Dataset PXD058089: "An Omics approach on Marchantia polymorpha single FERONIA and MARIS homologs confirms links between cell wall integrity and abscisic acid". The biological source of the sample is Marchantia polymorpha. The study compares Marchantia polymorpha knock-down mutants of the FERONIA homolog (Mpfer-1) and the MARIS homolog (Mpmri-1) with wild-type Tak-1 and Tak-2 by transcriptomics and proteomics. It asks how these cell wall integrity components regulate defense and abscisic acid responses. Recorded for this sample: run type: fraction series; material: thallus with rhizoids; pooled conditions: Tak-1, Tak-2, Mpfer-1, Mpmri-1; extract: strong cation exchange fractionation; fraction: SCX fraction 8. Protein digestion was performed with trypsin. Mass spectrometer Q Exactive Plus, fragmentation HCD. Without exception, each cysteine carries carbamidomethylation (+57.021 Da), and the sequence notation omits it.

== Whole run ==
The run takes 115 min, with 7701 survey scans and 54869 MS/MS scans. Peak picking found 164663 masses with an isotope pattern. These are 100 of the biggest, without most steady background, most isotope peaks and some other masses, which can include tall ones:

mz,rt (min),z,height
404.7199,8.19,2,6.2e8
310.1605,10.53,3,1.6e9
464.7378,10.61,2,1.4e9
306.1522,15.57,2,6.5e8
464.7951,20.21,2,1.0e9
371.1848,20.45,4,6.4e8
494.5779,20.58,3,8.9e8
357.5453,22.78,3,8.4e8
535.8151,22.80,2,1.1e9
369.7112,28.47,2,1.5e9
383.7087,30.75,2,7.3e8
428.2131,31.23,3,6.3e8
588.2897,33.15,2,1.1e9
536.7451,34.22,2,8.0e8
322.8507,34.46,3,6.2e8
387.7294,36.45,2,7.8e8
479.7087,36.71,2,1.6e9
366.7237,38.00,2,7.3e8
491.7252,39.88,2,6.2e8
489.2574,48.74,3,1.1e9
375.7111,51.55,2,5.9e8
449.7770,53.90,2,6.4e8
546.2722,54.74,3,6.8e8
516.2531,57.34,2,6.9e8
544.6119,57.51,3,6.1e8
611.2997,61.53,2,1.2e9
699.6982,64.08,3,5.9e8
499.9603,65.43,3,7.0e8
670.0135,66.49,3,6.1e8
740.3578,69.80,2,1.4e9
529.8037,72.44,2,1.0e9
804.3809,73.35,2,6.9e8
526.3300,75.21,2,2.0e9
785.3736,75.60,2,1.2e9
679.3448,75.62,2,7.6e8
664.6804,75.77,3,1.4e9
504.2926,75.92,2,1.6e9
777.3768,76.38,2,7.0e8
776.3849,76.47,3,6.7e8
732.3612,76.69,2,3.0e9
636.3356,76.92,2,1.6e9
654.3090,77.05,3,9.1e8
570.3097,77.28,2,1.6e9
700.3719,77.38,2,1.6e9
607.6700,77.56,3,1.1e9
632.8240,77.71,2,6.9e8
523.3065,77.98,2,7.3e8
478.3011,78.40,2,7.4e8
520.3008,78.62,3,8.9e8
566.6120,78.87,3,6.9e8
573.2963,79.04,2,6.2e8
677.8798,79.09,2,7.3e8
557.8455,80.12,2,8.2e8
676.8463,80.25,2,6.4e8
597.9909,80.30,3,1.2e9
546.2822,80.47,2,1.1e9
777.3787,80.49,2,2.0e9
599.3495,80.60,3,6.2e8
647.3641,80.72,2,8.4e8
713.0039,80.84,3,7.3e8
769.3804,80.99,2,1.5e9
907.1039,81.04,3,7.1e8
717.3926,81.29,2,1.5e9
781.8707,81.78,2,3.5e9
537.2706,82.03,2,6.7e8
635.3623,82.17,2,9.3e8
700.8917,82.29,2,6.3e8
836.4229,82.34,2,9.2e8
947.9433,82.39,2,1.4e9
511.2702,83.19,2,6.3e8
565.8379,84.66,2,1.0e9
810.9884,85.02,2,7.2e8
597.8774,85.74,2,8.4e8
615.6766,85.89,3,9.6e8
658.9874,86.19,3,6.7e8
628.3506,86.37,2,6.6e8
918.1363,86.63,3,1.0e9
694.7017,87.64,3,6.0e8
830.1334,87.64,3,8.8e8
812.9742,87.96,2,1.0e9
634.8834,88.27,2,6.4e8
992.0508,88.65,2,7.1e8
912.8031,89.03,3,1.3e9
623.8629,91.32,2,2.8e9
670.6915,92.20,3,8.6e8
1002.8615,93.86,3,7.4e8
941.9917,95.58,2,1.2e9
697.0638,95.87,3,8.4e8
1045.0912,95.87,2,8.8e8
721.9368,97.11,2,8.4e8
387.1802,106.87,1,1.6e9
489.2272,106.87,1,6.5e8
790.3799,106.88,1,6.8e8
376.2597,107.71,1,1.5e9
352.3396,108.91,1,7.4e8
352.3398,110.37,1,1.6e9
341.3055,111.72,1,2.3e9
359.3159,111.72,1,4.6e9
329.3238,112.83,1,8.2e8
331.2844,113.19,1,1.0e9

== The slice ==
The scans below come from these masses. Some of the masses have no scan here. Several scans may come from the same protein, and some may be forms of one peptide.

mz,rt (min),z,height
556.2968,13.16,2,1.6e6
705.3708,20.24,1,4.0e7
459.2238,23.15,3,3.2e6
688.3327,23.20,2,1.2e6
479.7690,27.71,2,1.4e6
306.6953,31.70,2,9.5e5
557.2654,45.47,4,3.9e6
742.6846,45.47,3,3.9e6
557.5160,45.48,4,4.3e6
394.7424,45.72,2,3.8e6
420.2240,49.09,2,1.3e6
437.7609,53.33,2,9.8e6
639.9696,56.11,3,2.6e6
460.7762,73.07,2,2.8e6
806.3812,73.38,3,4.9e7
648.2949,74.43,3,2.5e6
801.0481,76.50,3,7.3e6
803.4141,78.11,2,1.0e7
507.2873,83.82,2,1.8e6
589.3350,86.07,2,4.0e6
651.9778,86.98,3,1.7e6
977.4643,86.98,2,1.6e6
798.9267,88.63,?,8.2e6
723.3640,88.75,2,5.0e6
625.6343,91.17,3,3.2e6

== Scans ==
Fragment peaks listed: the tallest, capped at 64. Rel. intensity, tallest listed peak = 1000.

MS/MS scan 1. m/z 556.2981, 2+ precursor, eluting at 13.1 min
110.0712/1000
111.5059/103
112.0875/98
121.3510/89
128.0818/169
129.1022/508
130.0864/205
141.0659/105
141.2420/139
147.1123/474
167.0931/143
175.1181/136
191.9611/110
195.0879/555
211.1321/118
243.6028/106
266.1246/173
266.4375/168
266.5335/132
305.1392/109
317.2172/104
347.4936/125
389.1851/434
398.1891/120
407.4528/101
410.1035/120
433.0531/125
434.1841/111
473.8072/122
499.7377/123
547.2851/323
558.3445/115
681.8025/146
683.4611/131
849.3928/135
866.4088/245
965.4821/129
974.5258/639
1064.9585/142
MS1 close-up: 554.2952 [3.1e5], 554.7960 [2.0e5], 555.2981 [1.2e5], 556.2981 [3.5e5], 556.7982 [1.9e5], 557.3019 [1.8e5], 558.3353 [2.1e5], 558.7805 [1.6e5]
Explained peaks: 147.1123 y1+; 317.2172 y3+; 974.5258 y11+; 195.0879 b2+; 266.1246 b3+; 305.1392 b7++; 398.1891 b9++; 866.4088 b10+; 965.4821 b11+; 129.1022 y1-H2O+; 130.0864 y1-NH3+; 389.1851 b9-H2O++; 167.0931 a2+; 547.2851 p-H2O++; 110.0712 immonium H
Call: HGAANASVSAVK
Reliability: 80%
Protein: Spatacsin C-terminal domain-containing protein (Mp_4g01220, A0AAF6B538), if the peptide is right

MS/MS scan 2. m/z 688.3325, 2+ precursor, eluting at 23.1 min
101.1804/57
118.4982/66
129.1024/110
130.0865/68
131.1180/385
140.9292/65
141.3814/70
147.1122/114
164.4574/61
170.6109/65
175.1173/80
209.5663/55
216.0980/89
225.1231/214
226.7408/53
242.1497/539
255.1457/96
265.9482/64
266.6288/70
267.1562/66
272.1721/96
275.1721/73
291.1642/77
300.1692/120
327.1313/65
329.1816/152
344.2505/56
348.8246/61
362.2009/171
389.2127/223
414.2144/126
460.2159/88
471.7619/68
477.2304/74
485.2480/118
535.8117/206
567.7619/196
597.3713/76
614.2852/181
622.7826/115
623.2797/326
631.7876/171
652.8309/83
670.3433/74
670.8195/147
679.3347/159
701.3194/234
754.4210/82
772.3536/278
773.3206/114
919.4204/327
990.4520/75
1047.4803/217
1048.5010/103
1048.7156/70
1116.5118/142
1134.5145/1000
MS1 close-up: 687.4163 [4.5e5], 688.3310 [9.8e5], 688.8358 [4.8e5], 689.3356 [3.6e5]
Explained peaks: 147.1122 y1+; 291.1642 y3+; 362.2009 y4+; 477.2304 y5+; 614.2852 y6+; 701.3194 y7+; 772.3536 y8+; 919.4204 y9+; 460.2159 y9++; 990.4520 y10+; 1047.4803 y11+; 1134.5145 y12+; 567.7619 y12++; 631.7876 y13++; 242.1497 b2+; 329.1816 b3+; 129.1024 y1-H2O+; 130.0865 y1-NH3+; 1116.5118 y12-H2O+; 622.7826 y13-H2O++; 623.2797 y13-NH3++; 225.1231 b2-NH3+; 679.3347 p-H2O++; 216.0980 QS internal
Call: IQSGAFASHDAGSK
Reliability: 99%
Protein: Spatacsin C-terminal domain-containing protein (Mp_4g01220, A0AAF6B538)

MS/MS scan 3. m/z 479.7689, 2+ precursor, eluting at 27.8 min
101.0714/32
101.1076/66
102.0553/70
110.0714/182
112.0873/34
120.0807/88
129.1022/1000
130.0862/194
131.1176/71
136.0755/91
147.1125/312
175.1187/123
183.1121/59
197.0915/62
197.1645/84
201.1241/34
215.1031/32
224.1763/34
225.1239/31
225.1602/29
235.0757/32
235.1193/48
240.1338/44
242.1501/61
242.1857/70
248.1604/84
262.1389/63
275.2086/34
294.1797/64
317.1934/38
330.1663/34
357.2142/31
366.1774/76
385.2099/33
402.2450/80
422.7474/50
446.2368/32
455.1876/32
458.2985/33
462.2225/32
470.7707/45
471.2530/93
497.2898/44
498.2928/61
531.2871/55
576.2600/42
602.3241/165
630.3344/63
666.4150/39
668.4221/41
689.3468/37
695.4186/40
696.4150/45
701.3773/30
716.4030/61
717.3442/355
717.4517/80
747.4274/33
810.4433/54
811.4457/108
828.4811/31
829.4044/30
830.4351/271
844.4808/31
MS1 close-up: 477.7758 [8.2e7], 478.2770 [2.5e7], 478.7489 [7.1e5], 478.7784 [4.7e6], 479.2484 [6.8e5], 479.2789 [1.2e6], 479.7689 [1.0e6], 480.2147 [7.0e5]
Explained peaks: 175.1187 y1+; 402.2450 y4+; 531.2871 y5+; 602.3241 y6+; 717.3442 y7+; 830.4351 y8+; 242.1857 b2+; 357.2142 b3+; 224.1763 b2-H2O+; 225.1602 b2-NH3+; 101.1076 a1+; 471.2530 p-NH3++; 102.0553 immonium E; 112.0873 immonium R-NH3
Call: KLDAEGLGR
Reliability: 99%
Protein: Spatacsin C-terminal domain-containing protein (Mp_4g01220, A0AAF6B538)

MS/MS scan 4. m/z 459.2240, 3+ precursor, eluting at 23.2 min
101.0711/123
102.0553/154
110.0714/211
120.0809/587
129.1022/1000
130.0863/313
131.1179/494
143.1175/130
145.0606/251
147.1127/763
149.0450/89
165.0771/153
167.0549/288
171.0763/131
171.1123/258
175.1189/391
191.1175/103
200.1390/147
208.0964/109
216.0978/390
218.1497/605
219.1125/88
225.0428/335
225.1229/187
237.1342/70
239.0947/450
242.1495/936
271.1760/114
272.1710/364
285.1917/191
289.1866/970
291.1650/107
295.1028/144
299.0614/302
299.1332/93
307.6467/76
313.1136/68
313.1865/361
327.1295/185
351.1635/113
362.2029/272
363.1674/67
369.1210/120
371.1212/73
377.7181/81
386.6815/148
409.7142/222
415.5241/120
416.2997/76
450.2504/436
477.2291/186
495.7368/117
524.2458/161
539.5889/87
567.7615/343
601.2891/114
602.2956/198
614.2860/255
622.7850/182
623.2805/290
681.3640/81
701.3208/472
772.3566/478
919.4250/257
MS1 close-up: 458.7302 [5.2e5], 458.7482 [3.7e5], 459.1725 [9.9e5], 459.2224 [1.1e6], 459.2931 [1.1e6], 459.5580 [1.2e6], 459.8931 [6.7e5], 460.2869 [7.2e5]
The same neutral mass as scan 2, at another charge and at about the same time. Shared peaks include that scan's y3+, y4+, y5+, y6+, y7+, y8+, y9+ and y12++.
Explained peaks: 147.1127 y1+; 291.1650 y3+; 362.2029 y4+; 477.2291 y5+; 614.2860 y6+; 307.6467 y6++; 701.3208 y7+; 351.1635 y7++; 772.3566 y8+; 386.6815 y8++; 919.4250 y9+; 495.7368 y10++; 524.2458 y11++; 567.7615 y12++; 242.1495 b2+; 129.1022 y1-H2O+; 130.0863 y1-NH3+; 299.1332 y6-NH3++; 622.7850 y13-H2O++; 623.2805 y13-NH3++; 225.1229 b2-NH3+; 216.0978 SGA internal; 363.1674 SGAF internal; 101.0711 immonium Q; 110.0714 immonium H; 120.0809 immonium F
Call: IQSGAFASHDAGSK
Reliability: 99%
Protein: Spatacsin C-terminal domain-containing protein (Mp_4g01220, A0AAF6B538)

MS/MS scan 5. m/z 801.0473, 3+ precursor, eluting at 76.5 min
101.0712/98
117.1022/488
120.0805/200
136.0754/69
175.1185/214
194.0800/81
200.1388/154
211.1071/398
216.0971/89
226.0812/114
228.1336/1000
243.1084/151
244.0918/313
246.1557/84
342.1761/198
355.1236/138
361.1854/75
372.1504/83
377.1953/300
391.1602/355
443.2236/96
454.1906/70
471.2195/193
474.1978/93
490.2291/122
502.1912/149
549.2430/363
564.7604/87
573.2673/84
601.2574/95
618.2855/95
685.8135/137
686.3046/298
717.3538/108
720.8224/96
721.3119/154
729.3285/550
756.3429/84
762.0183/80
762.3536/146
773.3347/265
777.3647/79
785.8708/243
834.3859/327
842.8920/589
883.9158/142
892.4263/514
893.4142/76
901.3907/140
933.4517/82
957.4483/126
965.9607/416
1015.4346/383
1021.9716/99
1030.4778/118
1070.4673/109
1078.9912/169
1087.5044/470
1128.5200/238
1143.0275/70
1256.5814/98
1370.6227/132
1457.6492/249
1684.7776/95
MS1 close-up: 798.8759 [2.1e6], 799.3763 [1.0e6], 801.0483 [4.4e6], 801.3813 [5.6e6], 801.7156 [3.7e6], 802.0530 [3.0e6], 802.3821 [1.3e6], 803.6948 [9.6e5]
Explained peaks: 175.1185 y1+; 246.1557 y2+; 377.1953 y3+; 549.2430 y5+; 686.3046 y6+; 773.3347 y7+; 901.3907 y8+; 1015.4346 y9+; 1128.5200 y10+; 564.7604 y10++; 1256.5814 y11+; 1370.6227 y12+; 685.8135 y12++; 1457.6492 y13+; 729.3285 y13++; 785.8708 y14++; 1684.7776 y15+; 842.8920 y15++; 892.4263 y16++; 965.9607 y17++; 1030.4778 y18++; 1087.5044 y19++; 228.1336 b2+; 342.1761 b3+; 471.2195 b4+; 618.2855 b5+; 717.3538 b6+; 720.8224 y13-NH3++; 777.3647 y14-NH3++; 834.3859 y15-NH3++; 883.9158 y16-NH3++; 957.4483 y17-NH3++; 1021.9716 y18-NH3++; 1078.9912 y19-NH3++; 1143.0275 y20-NH3++; 211.1071 b2-NH3+; 454.1906 b4-NH3+; 601.2574 b5-NH3+; 200.1388 a2+; 443.2236 a4+; 216.0971 QS internal; 226.0812 NE-H2O internal; 243.1084 QN internal; 244.0918 NE internal; 361.1854 FVN internal; 372.1504 QNE internal; 391.1602 NEF internal; 490.2291 NEFV internal; 101.0712 immonium Q; 120.0805 immonium F
Call: VQNEFVNLSNQLNQSHGDMAR
Reliability: 99%
Protein: starch synthase (AXG93_4085s1320, A0A176WHZ6)

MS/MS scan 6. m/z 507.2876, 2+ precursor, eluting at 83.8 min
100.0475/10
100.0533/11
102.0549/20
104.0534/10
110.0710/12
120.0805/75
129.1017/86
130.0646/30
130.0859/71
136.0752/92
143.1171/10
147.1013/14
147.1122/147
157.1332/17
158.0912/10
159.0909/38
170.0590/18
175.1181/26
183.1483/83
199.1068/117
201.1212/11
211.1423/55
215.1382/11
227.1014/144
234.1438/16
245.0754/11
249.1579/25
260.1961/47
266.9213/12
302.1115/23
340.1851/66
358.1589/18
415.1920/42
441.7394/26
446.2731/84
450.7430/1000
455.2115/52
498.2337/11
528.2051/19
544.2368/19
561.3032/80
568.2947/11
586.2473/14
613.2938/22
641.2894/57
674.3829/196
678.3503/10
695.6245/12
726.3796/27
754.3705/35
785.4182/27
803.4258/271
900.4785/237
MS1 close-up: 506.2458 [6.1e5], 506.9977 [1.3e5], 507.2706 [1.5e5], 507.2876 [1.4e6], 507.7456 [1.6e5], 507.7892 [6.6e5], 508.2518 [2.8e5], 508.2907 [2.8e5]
Explained peaks: 147.1122 y1+; 260.1961 y2+; 446.2731 y3+; 561.3032 y4+; 674.3829 y5+; 803.4258 y6+; 900.4785 y7+; 450.7430 y7++; 211.1423 b2+; 340.1851 b3+; 568.2947 b5+; 754.3705 b6+; 129.1017 y1-H2O+; 130.0859 y1-NH3+; 785.4182 y6-H2O+; 441.7394 y7-H2O++; 183.1483 a2+; 726.3796 a6+; 199.1068 PE-CO internal; 227.1014 PE internal; 302.1115 DW internal; 358.1589 EID internal; 455.2115 PEID internal; 544.2368 EIDW internal; 641.2894 PEIDW internal; 102.0549 immonium E; 159.0909 immonium W
Call: LPEIDWLK
Reliability: 99%
Protein: Spatacsin C-terminal domain-containing protein (Mp_4g01220, A0AAF6B538)

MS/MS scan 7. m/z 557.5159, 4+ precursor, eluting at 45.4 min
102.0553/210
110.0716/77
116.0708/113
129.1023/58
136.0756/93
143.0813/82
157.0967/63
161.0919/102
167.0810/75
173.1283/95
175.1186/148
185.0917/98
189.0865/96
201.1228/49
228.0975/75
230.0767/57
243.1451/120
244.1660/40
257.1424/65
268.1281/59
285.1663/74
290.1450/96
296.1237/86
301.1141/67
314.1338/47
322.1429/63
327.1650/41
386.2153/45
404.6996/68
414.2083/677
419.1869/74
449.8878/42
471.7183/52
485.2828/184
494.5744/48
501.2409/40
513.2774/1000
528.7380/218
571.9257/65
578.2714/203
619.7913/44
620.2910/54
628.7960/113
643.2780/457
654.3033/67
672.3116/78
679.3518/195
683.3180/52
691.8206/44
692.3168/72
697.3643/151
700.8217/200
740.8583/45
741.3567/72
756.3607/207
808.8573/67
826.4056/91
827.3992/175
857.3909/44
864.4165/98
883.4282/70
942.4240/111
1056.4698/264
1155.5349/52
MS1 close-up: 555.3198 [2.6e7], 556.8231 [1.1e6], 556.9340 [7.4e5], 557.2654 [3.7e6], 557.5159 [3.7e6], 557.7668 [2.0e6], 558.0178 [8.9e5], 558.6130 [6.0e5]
Explained peaks: 175.1186 y1+; 290.1450 y2+; 419.1869 y3+; 643.2780 y5+; 322.1429 y5++; 756.3607 y6+; 827.3992 y7+; 942.4240 y8+; 471.7183 y8++; 1056.4698 y9+; 528.7380 y9++; 1155.5349 y10+; 578.2714 y10++; 628.7960 y11++; 672.3116 y12++; 700.8217 y13++; 808.8573 y15++; 857.3909 y16++; 571.9257 y16+++; 285.1663 b2+; 414.2083 b3+; 513.2774 b4+; 257.1424 b4++; 697.3643 b6+; 826.4056 b7+; 883.4282 b8+; 619.7913 y11-H2O++; 679.3518 b6-H2O+; 404.6996 b7-H2O++; 386.2153 a3+; 485.2828 a4+; 157.0967 PS-CO internal; 161.0919 ST-CO internal; 167.0810 PS-H2O internal; 173.1283 TV-CO internal; 185.0917 PS internal; 189.0865 ST internal; 201.1228 TV internal; 230.0767 ND internal; 296.1237 PSE-H2O internal; 301.1141 NDA internal; 314.1338 PSE internal; 102.0553 immonium E; 110.0716 immonium H; 620.2910 y11-H2O++ isotope
Call: RQEVPSEGSTVNDAISHEDR picked at isotope +1
Reliability: 99%
Protein: starch synthase (AXG93_4085s1320, A0A176WHZ6)

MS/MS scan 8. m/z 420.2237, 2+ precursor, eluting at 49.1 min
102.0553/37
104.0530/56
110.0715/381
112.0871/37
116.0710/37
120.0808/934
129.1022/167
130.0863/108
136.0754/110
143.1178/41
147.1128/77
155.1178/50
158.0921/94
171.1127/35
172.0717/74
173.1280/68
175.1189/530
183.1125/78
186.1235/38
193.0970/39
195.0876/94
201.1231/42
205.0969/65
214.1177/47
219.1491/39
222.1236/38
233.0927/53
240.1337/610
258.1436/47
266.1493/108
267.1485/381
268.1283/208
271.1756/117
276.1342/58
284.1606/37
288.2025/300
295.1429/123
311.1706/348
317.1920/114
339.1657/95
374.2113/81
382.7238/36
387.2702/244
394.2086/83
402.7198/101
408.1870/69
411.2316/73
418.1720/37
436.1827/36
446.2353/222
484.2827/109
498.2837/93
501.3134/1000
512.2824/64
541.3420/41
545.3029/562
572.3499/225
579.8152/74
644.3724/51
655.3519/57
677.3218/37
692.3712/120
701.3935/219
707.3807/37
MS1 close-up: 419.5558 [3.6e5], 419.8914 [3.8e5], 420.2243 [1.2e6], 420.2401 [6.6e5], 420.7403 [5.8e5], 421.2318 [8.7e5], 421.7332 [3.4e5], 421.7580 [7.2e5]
Explained peaks: 175.1189 y1+; 317.1920 y3+; 446.2353 y4+; 545.3029 y5+; 692.3712 y6+; 295.1429 b2+; 394.2086 b3+; 158.0921 y1-NH3+; 267.1485 a2+; 102.0553 immonium E; 112.0871 immonium R-NH3; 120.0808 immonium F
Call: FFVEAAR
Reliability: 98%
Protein: Spatacsin C-terminal domain-containing protein (Mp_4g01220, A0AAF6B538)

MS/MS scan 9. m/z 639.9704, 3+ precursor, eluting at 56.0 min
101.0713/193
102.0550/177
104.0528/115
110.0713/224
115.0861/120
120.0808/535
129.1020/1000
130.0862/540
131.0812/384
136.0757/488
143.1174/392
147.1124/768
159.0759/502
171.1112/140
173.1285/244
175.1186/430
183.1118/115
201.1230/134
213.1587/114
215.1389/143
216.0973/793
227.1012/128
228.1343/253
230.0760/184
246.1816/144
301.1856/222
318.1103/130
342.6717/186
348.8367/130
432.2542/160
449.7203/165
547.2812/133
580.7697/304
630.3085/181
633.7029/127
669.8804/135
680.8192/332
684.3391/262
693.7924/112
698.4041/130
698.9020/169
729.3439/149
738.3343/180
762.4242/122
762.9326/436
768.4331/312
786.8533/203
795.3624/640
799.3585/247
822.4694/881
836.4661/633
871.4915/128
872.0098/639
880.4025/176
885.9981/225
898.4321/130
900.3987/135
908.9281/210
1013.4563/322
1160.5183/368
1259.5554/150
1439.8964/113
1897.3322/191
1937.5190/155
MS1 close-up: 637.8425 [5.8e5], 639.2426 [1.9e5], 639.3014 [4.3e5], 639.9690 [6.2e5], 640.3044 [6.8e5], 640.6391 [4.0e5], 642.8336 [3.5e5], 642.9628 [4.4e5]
Explained peaks: 175.1186 y1+; 432.2542 y3+; 547.2812 y4+; 684.3391 y5+; 342.6717 y5++; 799.3585 y6+; 898.4321 y7+; 449.7203 y7++; 1013.4563 y8+; 1160.5183 y9+; 580.7697 y9++; 630.3085 y10++; 680.8192 y11++; 738.3343 y12++; 795.3624 y13++; 880.4025 y15++; 908.9281 y16++; 159.0759 b2+; 216.0973 b3+; 729.3439 y12-H2O++; 786.8533 y13-NH3++; 900.3987 y16-NH3++; 131.0812 a2+; 143.1174 GL-CO internal; 171.1112 GL internal; 173.1285 TV-CO internal; 183.1118 TV-H2O internal; 201.1230 TV internal; 228.1343 LN internal; 230.0760 ND internal; 102.0550 immonium E; 110.0713 immonium H; 120.0808 immonium F
Call: TGGLNDTVFDVDHDKER
Reliability: 99%
Protein: starch synthase (AXG93_4085s1320, A0A176WHZ6)

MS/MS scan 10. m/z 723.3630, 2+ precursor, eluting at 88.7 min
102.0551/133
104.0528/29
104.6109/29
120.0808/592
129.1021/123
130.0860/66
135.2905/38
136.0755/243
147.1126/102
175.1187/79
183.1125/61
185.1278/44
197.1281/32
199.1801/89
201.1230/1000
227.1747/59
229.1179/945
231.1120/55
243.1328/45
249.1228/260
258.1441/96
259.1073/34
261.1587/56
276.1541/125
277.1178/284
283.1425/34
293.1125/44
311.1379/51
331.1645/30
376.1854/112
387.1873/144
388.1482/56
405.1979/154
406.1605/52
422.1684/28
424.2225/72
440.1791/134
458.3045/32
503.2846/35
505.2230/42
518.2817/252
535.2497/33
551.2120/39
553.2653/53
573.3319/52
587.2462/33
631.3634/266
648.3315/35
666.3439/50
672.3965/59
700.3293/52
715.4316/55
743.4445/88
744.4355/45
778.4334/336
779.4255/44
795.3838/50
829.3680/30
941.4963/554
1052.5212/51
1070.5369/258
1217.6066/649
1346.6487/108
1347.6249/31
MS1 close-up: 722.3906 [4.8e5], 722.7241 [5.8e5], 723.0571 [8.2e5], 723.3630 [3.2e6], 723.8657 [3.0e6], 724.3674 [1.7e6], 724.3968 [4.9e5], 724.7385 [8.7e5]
Explained peaks: 147.1126 y1+; 276.1541 y2+; 405.1979 y3+; 518.2817 y4+; 631.3634 y5+; 778.4334 y6+; 941.4963 y7+; 1070.5369 y8+; 1217.6066 y9+; 1346.6487 y10+; 229.1179 b2+; 376.1854 b3+; 505.2230 b4+; 129.1021 y1-H2O+; 130.0860 y1-NH3+; 258.1441 y2-H2O+; 387.1873 y3-H2O+; 1052.5212 y8-H2O+; 201.1230 a2+; 199.1801 LL-CO internal; 227.1747 LL internal; 243.1328 LE internal; 249.1228 EF-CO internal; 259.1073 EF-H2O internal; 261.1587 FL internal; 277.1178 EF internal; 283.1425 YF-CO internal; 293.1125 EY internal; 311.1379 YF internal; 388.1482 EFE-H2O internal; 406.1605 EFE internal; 422.1684 FEY-H2O internal; 424.2225 YFL internal; 440.1791 FEY internal; 503.2846 FLLE internal; 553.2653 EYFL internal; 587.2462 FEYF internal; 102.0551 immonium E; 120.0808 immonium F; 136.0755 immonium Y
Call: VEFEYFLLEEK
Reliability: 99%
Protein: starch synthase (AXG93_4085s1320, A0A176WHZ6)

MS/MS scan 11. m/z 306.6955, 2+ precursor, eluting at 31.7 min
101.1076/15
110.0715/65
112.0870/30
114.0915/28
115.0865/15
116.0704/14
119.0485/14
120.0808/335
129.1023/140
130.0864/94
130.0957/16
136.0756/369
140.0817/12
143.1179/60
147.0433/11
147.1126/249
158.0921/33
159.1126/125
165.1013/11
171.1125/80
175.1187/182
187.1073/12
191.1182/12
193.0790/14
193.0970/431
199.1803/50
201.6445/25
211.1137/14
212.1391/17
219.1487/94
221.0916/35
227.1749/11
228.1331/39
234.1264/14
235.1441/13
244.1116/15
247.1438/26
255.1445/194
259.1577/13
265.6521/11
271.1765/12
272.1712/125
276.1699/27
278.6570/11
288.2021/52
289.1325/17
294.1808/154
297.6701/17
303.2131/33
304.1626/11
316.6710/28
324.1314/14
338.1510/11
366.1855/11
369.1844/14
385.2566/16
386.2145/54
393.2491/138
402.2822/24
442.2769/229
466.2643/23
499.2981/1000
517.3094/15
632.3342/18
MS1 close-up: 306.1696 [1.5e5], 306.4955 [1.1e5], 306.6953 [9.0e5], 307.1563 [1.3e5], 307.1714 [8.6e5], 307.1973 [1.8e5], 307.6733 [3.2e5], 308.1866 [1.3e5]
Explained peaks: no ion series assigned
Call: no peptide assigned

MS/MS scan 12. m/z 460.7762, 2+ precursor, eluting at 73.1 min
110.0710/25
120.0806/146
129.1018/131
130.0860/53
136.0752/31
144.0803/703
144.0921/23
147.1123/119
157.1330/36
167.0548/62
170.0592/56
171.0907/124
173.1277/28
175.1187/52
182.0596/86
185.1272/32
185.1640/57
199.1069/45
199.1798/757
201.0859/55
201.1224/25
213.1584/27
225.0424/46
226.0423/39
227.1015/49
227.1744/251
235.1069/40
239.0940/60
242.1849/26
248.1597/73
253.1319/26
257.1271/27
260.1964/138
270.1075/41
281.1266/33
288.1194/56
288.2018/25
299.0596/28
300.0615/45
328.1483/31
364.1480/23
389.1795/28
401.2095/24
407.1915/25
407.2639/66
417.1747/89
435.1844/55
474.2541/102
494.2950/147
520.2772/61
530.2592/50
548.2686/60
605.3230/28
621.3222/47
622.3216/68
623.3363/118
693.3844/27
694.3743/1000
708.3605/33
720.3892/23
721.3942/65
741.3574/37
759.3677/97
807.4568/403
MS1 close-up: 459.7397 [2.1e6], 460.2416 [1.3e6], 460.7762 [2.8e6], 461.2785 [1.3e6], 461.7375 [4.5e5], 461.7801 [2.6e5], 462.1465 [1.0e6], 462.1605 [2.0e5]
Explained peaks: 147.1123 y1+; 260.1964 y2+; 407.2639 y3+; 494.2950 y4+; 623.3363 y5+; 694.3743 y6+; 807.4568 y7+; 227.1744 b2+; 129.1018 y1-H2O+; 130.0860 y1-NH3+; 242.1849 y2-H2O+; 605.3230 y5-H2O+; 199.1798 a2+; 157.1330 LA-CO internal; 185.1272 LA internal; 201.0859 AE internal; 235.1069 SF internal; 270.1075 AES-H2O internal; 288.1194 AES internal; 364.1480 ESF internal; 435.1844 AESF internal; 120.0806 immonium F
Call: ILAESFLK
Reliability: 99%
Protein: Spatacsin C-terminal domain-containing protein (Mp_4g01220, A0AAF6B538)

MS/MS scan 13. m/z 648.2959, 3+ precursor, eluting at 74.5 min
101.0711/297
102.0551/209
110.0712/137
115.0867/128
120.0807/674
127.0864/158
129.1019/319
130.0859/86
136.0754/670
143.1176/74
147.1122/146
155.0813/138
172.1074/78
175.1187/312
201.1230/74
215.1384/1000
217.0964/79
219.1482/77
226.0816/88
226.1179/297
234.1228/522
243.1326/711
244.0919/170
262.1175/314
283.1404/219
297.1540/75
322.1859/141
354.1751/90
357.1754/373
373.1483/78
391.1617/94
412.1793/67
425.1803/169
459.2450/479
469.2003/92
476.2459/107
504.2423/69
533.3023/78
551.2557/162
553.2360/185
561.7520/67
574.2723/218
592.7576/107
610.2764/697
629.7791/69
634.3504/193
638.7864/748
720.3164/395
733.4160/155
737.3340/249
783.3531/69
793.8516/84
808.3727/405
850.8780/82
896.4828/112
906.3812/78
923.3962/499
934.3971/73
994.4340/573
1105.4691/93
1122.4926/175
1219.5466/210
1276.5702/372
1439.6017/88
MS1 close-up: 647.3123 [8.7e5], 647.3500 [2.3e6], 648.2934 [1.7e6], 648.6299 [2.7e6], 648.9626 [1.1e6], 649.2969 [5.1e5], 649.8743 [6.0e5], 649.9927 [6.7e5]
Explained peaks: 175.1187 y1+; 322.1859 y2+; 459.2450 y3+; 574.2723 y4+; 737.3340 y5+; 808.3727 y6+; 923.3962 y7+; 994.4340 y8+; 1122.4926 y9+; 561.7520 y9++; 1219.5466 y10+; 610.2764 y10++; 1276.5702 y11+; 638.7864 y11++; 720.3164 y12++; 793.8516 y13++; 850.8780 y14++; 243.1326 b2+; 357.1754 b3+; 504.2423 b4+; 1105.4691 y9-NH3+; 553.2360 y9-NH3++; 629.7791 y11-H2O++; 215.1384 a2+; 476.2459 a4+; 127.0864 GP-CO internal; 155.0813 GP internal; 226.0816 EN-H2O internal; 226.1179 PQ internal; 234.1228 NF-CO internal; 244.0919 EN internal; 262.1175 NF internal; 283.1404 GPQ internal; 297.1540 PQA internal; 354.1751 GPQA internal; 373.1483 ENF-H2O internal; 391.1617 ENF internal; 412.1793 PQAD internal; 425.1803 NFY internal; 101.0711 immonium Q; 102.0551 immonium E; 110.0712 immonium H; 120.0807 immonium F; 136.0754 immonium Y
Call: LENFYGPQADAYDHFR
Reliability: 99%
Protein: Methyltransferase domain-containing protein (AXG93_323s1000, A0A176VSF1)

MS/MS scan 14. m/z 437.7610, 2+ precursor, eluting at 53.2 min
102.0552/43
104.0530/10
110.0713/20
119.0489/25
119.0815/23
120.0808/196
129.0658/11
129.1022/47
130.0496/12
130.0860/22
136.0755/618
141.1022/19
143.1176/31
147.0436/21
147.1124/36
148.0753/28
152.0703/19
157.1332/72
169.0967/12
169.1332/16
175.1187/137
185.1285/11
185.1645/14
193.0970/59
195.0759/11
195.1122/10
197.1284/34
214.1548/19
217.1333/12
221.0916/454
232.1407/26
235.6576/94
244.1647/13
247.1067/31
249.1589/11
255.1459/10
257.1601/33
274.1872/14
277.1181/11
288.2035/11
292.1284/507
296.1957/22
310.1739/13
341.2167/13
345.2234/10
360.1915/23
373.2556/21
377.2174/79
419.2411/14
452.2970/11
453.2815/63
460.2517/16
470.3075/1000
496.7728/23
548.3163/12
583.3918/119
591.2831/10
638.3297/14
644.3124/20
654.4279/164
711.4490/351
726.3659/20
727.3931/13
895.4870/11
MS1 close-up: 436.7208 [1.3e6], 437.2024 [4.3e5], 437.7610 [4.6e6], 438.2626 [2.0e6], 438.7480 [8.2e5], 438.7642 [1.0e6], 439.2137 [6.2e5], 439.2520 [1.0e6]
Explained peaks: 175.1187 y1+; 274.1872 y2+; 373.2556 y3+; 470.3075 y4+; 235.6576 y4++; 583.3918 y5+; 654.4279 y6+; 711.4490 y7+; 221.0916 b2+; 292.1284 b3+; 257.1601 y2-NH3+; 452.2970 y4-H2O+; 453.2815 y4-NH3+; 193.0970 a2+; 129.0658 GA internal; 157.1332 AI-CO internal; 169.1332 PV-CO internal; 185.1285 AI internal; 197.1284 PV internal; 296.1957 PVV internal; 136.0755 immonium Y
Call: YGAIPVVR
Reliability: 99%
Protein: starch synthase (AXG93_4085s1320, A0A176WHZ6)

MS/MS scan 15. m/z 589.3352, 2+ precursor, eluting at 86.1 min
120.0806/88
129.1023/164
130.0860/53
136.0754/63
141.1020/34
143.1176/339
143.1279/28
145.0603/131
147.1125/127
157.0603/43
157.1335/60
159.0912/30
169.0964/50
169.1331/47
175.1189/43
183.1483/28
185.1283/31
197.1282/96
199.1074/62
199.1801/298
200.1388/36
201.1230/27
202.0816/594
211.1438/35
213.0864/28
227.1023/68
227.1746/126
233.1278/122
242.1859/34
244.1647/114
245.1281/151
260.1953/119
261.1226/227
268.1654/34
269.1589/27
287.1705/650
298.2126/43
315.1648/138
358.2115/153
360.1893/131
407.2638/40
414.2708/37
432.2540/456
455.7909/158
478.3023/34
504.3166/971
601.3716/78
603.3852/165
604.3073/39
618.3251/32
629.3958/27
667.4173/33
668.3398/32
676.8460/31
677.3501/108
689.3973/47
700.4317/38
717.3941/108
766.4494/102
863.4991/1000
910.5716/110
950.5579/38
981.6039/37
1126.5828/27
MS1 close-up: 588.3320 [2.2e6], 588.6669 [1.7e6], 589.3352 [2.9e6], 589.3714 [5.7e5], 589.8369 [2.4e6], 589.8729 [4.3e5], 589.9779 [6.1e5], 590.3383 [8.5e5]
Explained peaks: 147.1125 y1+; 260.1953 y2+; 407.2638 y3+; 504.3166 y4+; 603.3852 y5+; 766.4494 y6+; 863.4991 y7+; 432.2540 y7++; 145.0603 b2+; 202.0816 b3+; 315.1648 b4+; 129.1023 y1-H2O+; 130.0860 y1-NH3+; 242.1859 y2-H2O+; 287.1705 a4+; 169.1331 VP-CO internal; 183.1483 IP-CO internal; 197.1282 VP internal; 211.1438 IP internal; 233.1278 PY-CO internal; 245.1281 PF internal; 261.1226 PY internal; 268.1654 GIP internal; 358.2115 PFL internal; 360.1893 PYV internal; 604.3073 PYVPF internal; 717.3941 PYVPFL internal; 120.0806 immonium F; 136.0754 immonium Y
Call: SGGIPYVPFLK
Reliability: 99%
Protein: Methyltransferase domain-containing protein (AXG93_323s1000, A0A176VSF1)

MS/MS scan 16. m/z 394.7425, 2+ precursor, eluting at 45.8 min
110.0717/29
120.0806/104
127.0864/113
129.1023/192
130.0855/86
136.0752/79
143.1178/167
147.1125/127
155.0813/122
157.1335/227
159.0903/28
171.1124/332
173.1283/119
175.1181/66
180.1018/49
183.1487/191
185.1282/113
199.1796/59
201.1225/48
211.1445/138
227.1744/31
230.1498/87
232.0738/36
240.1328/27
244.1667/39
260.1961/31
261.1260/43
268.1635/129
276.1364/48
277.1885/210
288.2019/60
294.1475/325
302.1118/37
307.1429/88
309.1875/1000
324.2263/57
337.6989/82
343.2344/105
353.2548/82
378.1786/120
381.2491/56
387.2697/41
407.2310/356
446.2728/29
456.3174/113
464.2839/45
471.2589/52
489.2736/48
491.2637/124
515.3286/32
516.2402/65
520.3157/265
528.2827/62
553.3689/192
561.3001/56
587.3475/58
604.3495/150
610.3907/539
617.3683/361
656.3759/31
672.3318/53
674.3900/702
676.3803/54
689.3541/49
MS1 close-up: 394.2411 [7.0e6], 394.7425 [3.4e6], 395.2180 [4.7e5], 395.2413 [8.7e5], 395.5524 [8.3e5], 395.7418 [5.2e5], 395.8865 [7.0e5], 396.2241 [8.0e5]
Explained peaks: no ion series assigned
Call: unknown
Part of the spectrum fits: IGPLLM(+15.99)K (2+, m/z 394.24): 147.1125 y1+; 171.1124 b2+; 268.1635 b3+; 294.1475 y2+; 381.2491 b4+; 407.2310 y3+; 520.3157 y4+; 617.3683 y5+; 674.3900 y6+

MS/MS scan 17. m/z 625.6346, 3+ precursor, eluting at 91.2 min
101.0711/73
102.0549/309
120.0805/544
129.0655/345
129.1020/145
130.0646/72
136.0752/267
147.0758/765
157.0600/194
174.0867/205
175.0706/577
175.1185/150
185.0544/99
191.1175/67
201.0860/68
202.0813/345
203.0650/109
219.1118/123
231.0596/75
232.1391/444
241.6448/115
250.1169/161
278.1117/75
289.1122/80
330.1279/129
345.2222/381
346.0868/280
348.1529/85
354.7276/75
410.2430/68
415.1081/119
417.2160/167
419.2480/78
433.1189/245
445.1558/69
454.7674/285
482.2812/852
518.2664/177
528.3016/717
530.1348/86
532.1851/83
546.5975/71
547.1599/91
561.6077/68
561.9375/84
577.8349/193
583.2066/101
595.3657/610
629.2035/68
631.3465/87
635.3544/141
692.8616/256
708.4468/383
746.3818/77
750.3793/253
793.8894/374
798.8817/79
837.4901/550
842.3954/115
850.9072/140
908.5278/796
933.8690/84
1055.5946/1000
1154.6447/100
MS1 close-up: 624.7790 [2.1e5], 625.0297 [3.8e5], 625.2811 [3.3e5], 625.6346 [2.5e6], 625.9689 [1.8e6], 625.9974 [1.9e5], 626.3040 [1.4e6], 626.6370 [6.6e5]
Explained peaks: 175.1185 y1+; 232.1391 y2+; 345.2222 y3+; 482.2812 y4+; 241.6448 y4++; 595.3657 y5+; 708.4468 y6+; 354.7276 y6++; 837.4901 y7+; 419.2480 y7++; 908.5278 y8+; 454.7674 y8++; 1055.5946 y9+; 528.3016 y9++; 577.8349 y10++; 635.3544 y11++; 692.8616 y12++; 750.3793 y13++; 793.8894 y14++; 175.0706 b2+; 289.1122 b3+; 410.2430 y7-H2O++; 842.3954 y15-NH3++; 157.0600 b2-H2O+; 147.0758 a2+; 174.0867 SN-CO internal; 185.0544 SD-H2O internal; 191.1175 FA-CO internal; 201.0860 AE internal; 202.0813 SN internal; 203.0650 SD internal; 219.1118 FA internal; 231.0596 DD internal; 330.1279 DDV internal; 346.0868 DDD internal; 348.1529 FAE internal; 433.1189 SDDD internal; 445.1558 DDDV internal; 102.0549 immonium E; 120.0805 immonium F
Call: SSNSDDDVFAELLHIGR
Reliability: 99%
Protein: Spatacsin C-terminal domain-containing protein (Mp_4g01220, A0AAF6B538)

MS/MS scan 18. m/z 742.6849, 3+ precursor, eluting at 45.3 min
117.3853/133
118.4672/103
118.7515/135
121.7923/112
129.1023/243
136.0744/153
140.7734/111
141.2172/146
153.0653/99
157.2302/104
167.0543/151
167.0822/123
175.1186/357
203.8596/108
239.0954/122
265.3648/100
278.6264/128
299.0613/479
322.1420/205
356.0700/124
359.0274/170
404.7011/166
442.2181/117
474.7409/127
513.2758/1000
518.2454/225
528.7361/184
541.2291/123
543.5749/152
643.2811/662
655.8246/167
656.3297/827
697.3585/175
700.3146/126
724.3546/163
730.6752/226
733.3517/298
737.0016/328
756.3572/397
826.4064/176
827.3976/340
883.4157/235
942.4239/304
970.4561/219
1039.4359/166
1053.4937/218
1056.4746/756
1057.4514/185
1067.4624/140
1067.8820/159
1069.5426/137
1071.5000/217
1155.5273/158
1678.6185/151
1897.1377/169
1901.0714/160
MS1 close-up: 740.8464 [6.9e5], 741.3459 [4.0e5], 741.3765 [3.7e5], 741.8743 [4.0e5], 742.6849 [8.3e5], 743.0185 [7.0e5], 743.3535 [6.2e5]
Explained peaks: 175.1186 y1+; 278.6264 y4++; 643.2811 y5+; 322.1420 y5++; 756.3572 y6+; 827.3976 y7+; 942.4239 y8+; 1056.4746 y9+; 528.7361 y9++; 1155.5273 y10+; 513.2758 b4+; 697.3585 b6+; 826.4064 b7+; 883.4157 b8+; 442.2181 b8++; 970.4561 b9+; 1071.5000 b10+; 700.3146 b13++; 1039.4359 y9-NH3+; 404.7011 b7-H2O++; 1053.4937 b10-H2O+; 737.0016 p-NH3+++
Call: RQEVPSEGSTVNDAISHEDR
Reliability: 99%
Protein: starch synthase (AXG93_4085s1320, A0A176WHZ6)

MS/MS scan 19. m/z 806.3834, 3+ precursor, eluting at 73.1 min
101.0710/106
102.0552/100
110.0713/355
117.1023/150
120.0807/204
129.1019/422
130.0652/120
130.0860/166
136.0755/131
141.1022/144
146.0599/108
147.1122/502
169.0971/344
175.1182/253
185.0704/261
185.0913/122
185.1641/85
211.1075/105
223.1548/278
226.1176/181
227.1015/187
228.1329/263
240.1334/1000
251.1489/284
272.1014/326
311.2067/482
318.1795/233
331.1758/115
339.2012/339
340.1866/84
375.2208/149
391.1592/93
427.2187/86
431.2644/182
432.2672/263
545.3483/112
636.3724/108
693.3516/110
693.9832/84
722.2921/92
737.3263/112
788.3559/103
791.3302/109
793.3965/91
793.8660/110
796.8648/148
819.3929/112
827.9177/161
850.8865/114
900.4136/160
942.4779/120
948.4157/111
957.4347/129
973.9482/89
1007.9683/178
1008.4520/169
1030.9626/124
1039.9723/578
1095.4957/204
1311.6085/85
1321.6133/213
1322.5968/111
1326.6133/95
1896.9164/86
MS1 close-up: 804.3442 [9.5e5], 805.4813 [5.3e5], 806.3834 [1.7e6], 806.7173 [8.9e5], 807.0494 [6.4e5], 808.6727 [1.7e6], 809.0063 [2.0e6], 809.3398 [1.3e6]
Against scan 5, the neutral mass is about 16.01 Da heavier. Recurring here: scan 5's b2+ and y1+. Shifted by that mass, divided by the ion's charge: that scan's y13++ to 737.3263, y14++ to 793.8660, y15++ to 850.8865, y16++ to 900.4136, y17++ to 973.9482.
Explained peaks: 175.1182 y1+; 737.3263 y13++; 793.8660 y14++; 850.8865 y15++; 900.4136 y16++; 973.9482 y17++; 1095.4957 y19++; 228.1329 b2+; 211.1075 b2-NH3+; 101.0710 immonium Q; 102.0552 immonium E; 110.0713 immonium H; 120.0807 immonium F
Call: VQNEFVNLSNQLNQSHGDM(+15.99)AR
Reliability: 90%
Protein: starch synthase (AXG93_4085s1320, A0A176WHZ6)

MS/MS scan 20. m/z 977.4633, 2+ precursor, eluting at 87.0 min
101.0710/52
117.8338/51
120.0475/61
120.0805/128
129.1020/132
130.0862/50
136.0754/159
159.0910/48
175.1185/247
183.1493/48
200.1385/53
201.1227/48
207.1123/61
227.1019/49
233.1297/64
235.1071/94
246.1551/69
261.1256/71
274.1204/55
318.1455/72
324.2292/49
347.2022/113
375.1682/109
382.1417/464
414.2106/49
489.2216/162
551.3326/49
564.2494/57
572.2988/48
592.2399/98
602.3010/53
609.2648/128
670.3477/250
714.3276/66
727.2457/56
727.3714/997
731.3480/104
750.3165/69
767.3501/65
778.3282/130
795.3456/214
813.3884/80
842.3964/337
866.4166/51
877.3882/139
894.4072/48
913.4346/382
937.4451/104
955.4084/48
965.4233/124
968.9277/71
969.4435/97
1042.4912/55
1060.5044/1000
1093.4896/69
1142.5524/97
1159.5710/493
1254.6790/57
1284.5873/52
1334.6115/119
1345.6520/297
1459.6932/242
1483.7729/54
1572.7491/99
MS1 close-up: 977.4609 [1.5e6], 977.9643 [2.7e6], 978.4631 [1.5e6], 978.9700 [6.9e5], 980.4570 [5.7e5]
Explained peaks: 175.1185 y1+; 246.1551 y2+; 347.2022 y3+; 670.3477 y6+; 727.3714 y7+; 842.3964 y8+; 913.4346 y9+; 1060.5044 y10+; 1159.5710 y11+; 1345.6520 y12+; 1459.6932 y13+; 235.1071 b2+; 382.1417 b3+; 609.2648 b5+; 795.3456 b6+; 894.4072 b7+; 1042.4912 y10-H2O+; 1142.5524 y11-NH3+; 318.1455 b3-CH4SO+; 592.2399 b5-NH3+; 731.3480 b6-CH4SO+; 877.3882 b7-NH3+; 207.1123 a2+; 767.3501 a6+; 866.4166 a7+; 227.1019 PE internal; 233.1297 M(+15.99)L-CO internal; 261.1256 M(+15.99)L internal; 375.1682 M(+15.99)LN internal; 414.2106 LNW internal; 120.0805 immonium F; 136.0754 immonium Y; 159.0910 immonium W
Call: AYM(+15.99)LNWVFADGPPETAR
Reliability: 99%
Protein: starch synthase (AXG93_4085s1320, A0A176WHZ6)

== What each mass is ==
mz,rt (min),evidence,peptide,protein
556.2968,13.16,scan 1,HGAANASVSAVK (uncertain),"Spatacsin C-terminal domain-containing protein (A0AAF6B538), if the peptide is right"
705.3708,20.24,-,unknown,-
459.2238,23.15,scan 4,IQSGAFASHDAGSK,Spatacsin C-terminal domain-containing protein (A0AAF6B538)
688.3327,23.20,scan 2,IQSGAFASHDAGSK,Spatacsin C-terminal domain-containing protein (A0AAF6B538)
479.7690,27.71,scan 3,KLDAEGLGR,Spatacsin C-terminal domain-containing protein (A0AAF6B538)
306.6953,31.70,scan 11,unknown,-
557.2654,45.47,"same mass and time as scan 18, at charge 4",RQEVPSEGSTVNDAISHEDR,starch synthase (A0A176WHZ6)
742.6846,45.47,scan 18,RQEVPSEGSTVNDAISHEDR,starch synthase (A0A176WHZ6)
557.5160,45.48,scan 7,RQEVPSEGSTVNDAISHEDR picked at isotope +1,starch synthase (A0A176WHZ6)
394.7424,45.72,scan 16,unknown,-
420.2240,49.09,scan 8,FFVEAAR,Spatacsin C-terminal domain-containing protein (A0AAF6B538)
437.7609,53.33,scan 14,YGAIPVVR,starch synthase (A0A176WHZ6)
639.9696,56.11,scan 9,TGGLNDTVFDVDHDKER,starch synthase (A0A176WHZ6)
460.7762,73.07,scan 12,ILAESFLK,Spatacsin C-terminal domain-containing protein (A0AAF6B538)
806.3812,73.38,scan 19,VQNEFVNLSNQLNQSHGDM(+15.99)AR,starch synthase (A0A176WHZ6)
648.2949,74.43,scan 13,LENFYGPQADAYDHFR,Methyltransferase domain-containing protein (A0A176VSF1)
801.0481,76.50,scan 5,VQNEFVNLSNQLNQSHGDMAR,starch synthase (A0A176WHZ6)
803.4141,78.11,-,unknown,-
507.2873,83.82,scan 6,LPEIDWLK,Spatacsin C-terminal domain-containing protein (A0AAF6B538)
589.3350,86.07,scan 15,SGGIPYVPFLK,Methyltransferase domain-containing protein (A0A176VSF1)
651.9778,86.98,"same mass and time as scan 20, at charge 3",AYM(+15.99)LNWVFADGPPETAR,starch synthase (A0A176WHZ6)
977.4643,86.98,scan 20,AYM(+15.99)LNWVFADGPPETAR,starch synthase (A0A176WHZ6)
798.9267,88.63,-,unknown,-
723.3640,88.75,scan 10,VEFEYFLLEEK,starch synthase (A0A176WHZ6)
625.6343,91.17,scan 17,SSNSDDDVFAELLHIGR,Spatacsin C-terminal domain-containing protein (A0AAF6B538)

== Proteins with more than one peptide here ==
- Scans 2, 3, 4, 6, 8, 12 and 17: 6 peptides of Spatacsin C-terminal domain-containing protein (Mp_4g01220, A0AAF6B538). These scans cover residues 1292-1308, 1974-1987, 2806-2814, 3062-3069, 3290-3296 and 3323-3330 of its 3496 residues. Scan 1 may belong here too.
- Scans 5, 7, 9, 10, 14, 18, 19 and 20: 6 peptides of starch synthase (AXG93_4085s1320, A0A176WHZ6). These scans cover residues 112-131, 364-374, 508-524, 993-1013, 1052-1059 and 1061-1077 of its 1161 residues.
- Scans 13 and 15: 2 peptides of Methyltransferase domain-containing protein (AXG93_323s1000, A0A176VSF1). These scans cover residues 31-46 and 257-267 of its 286 residues.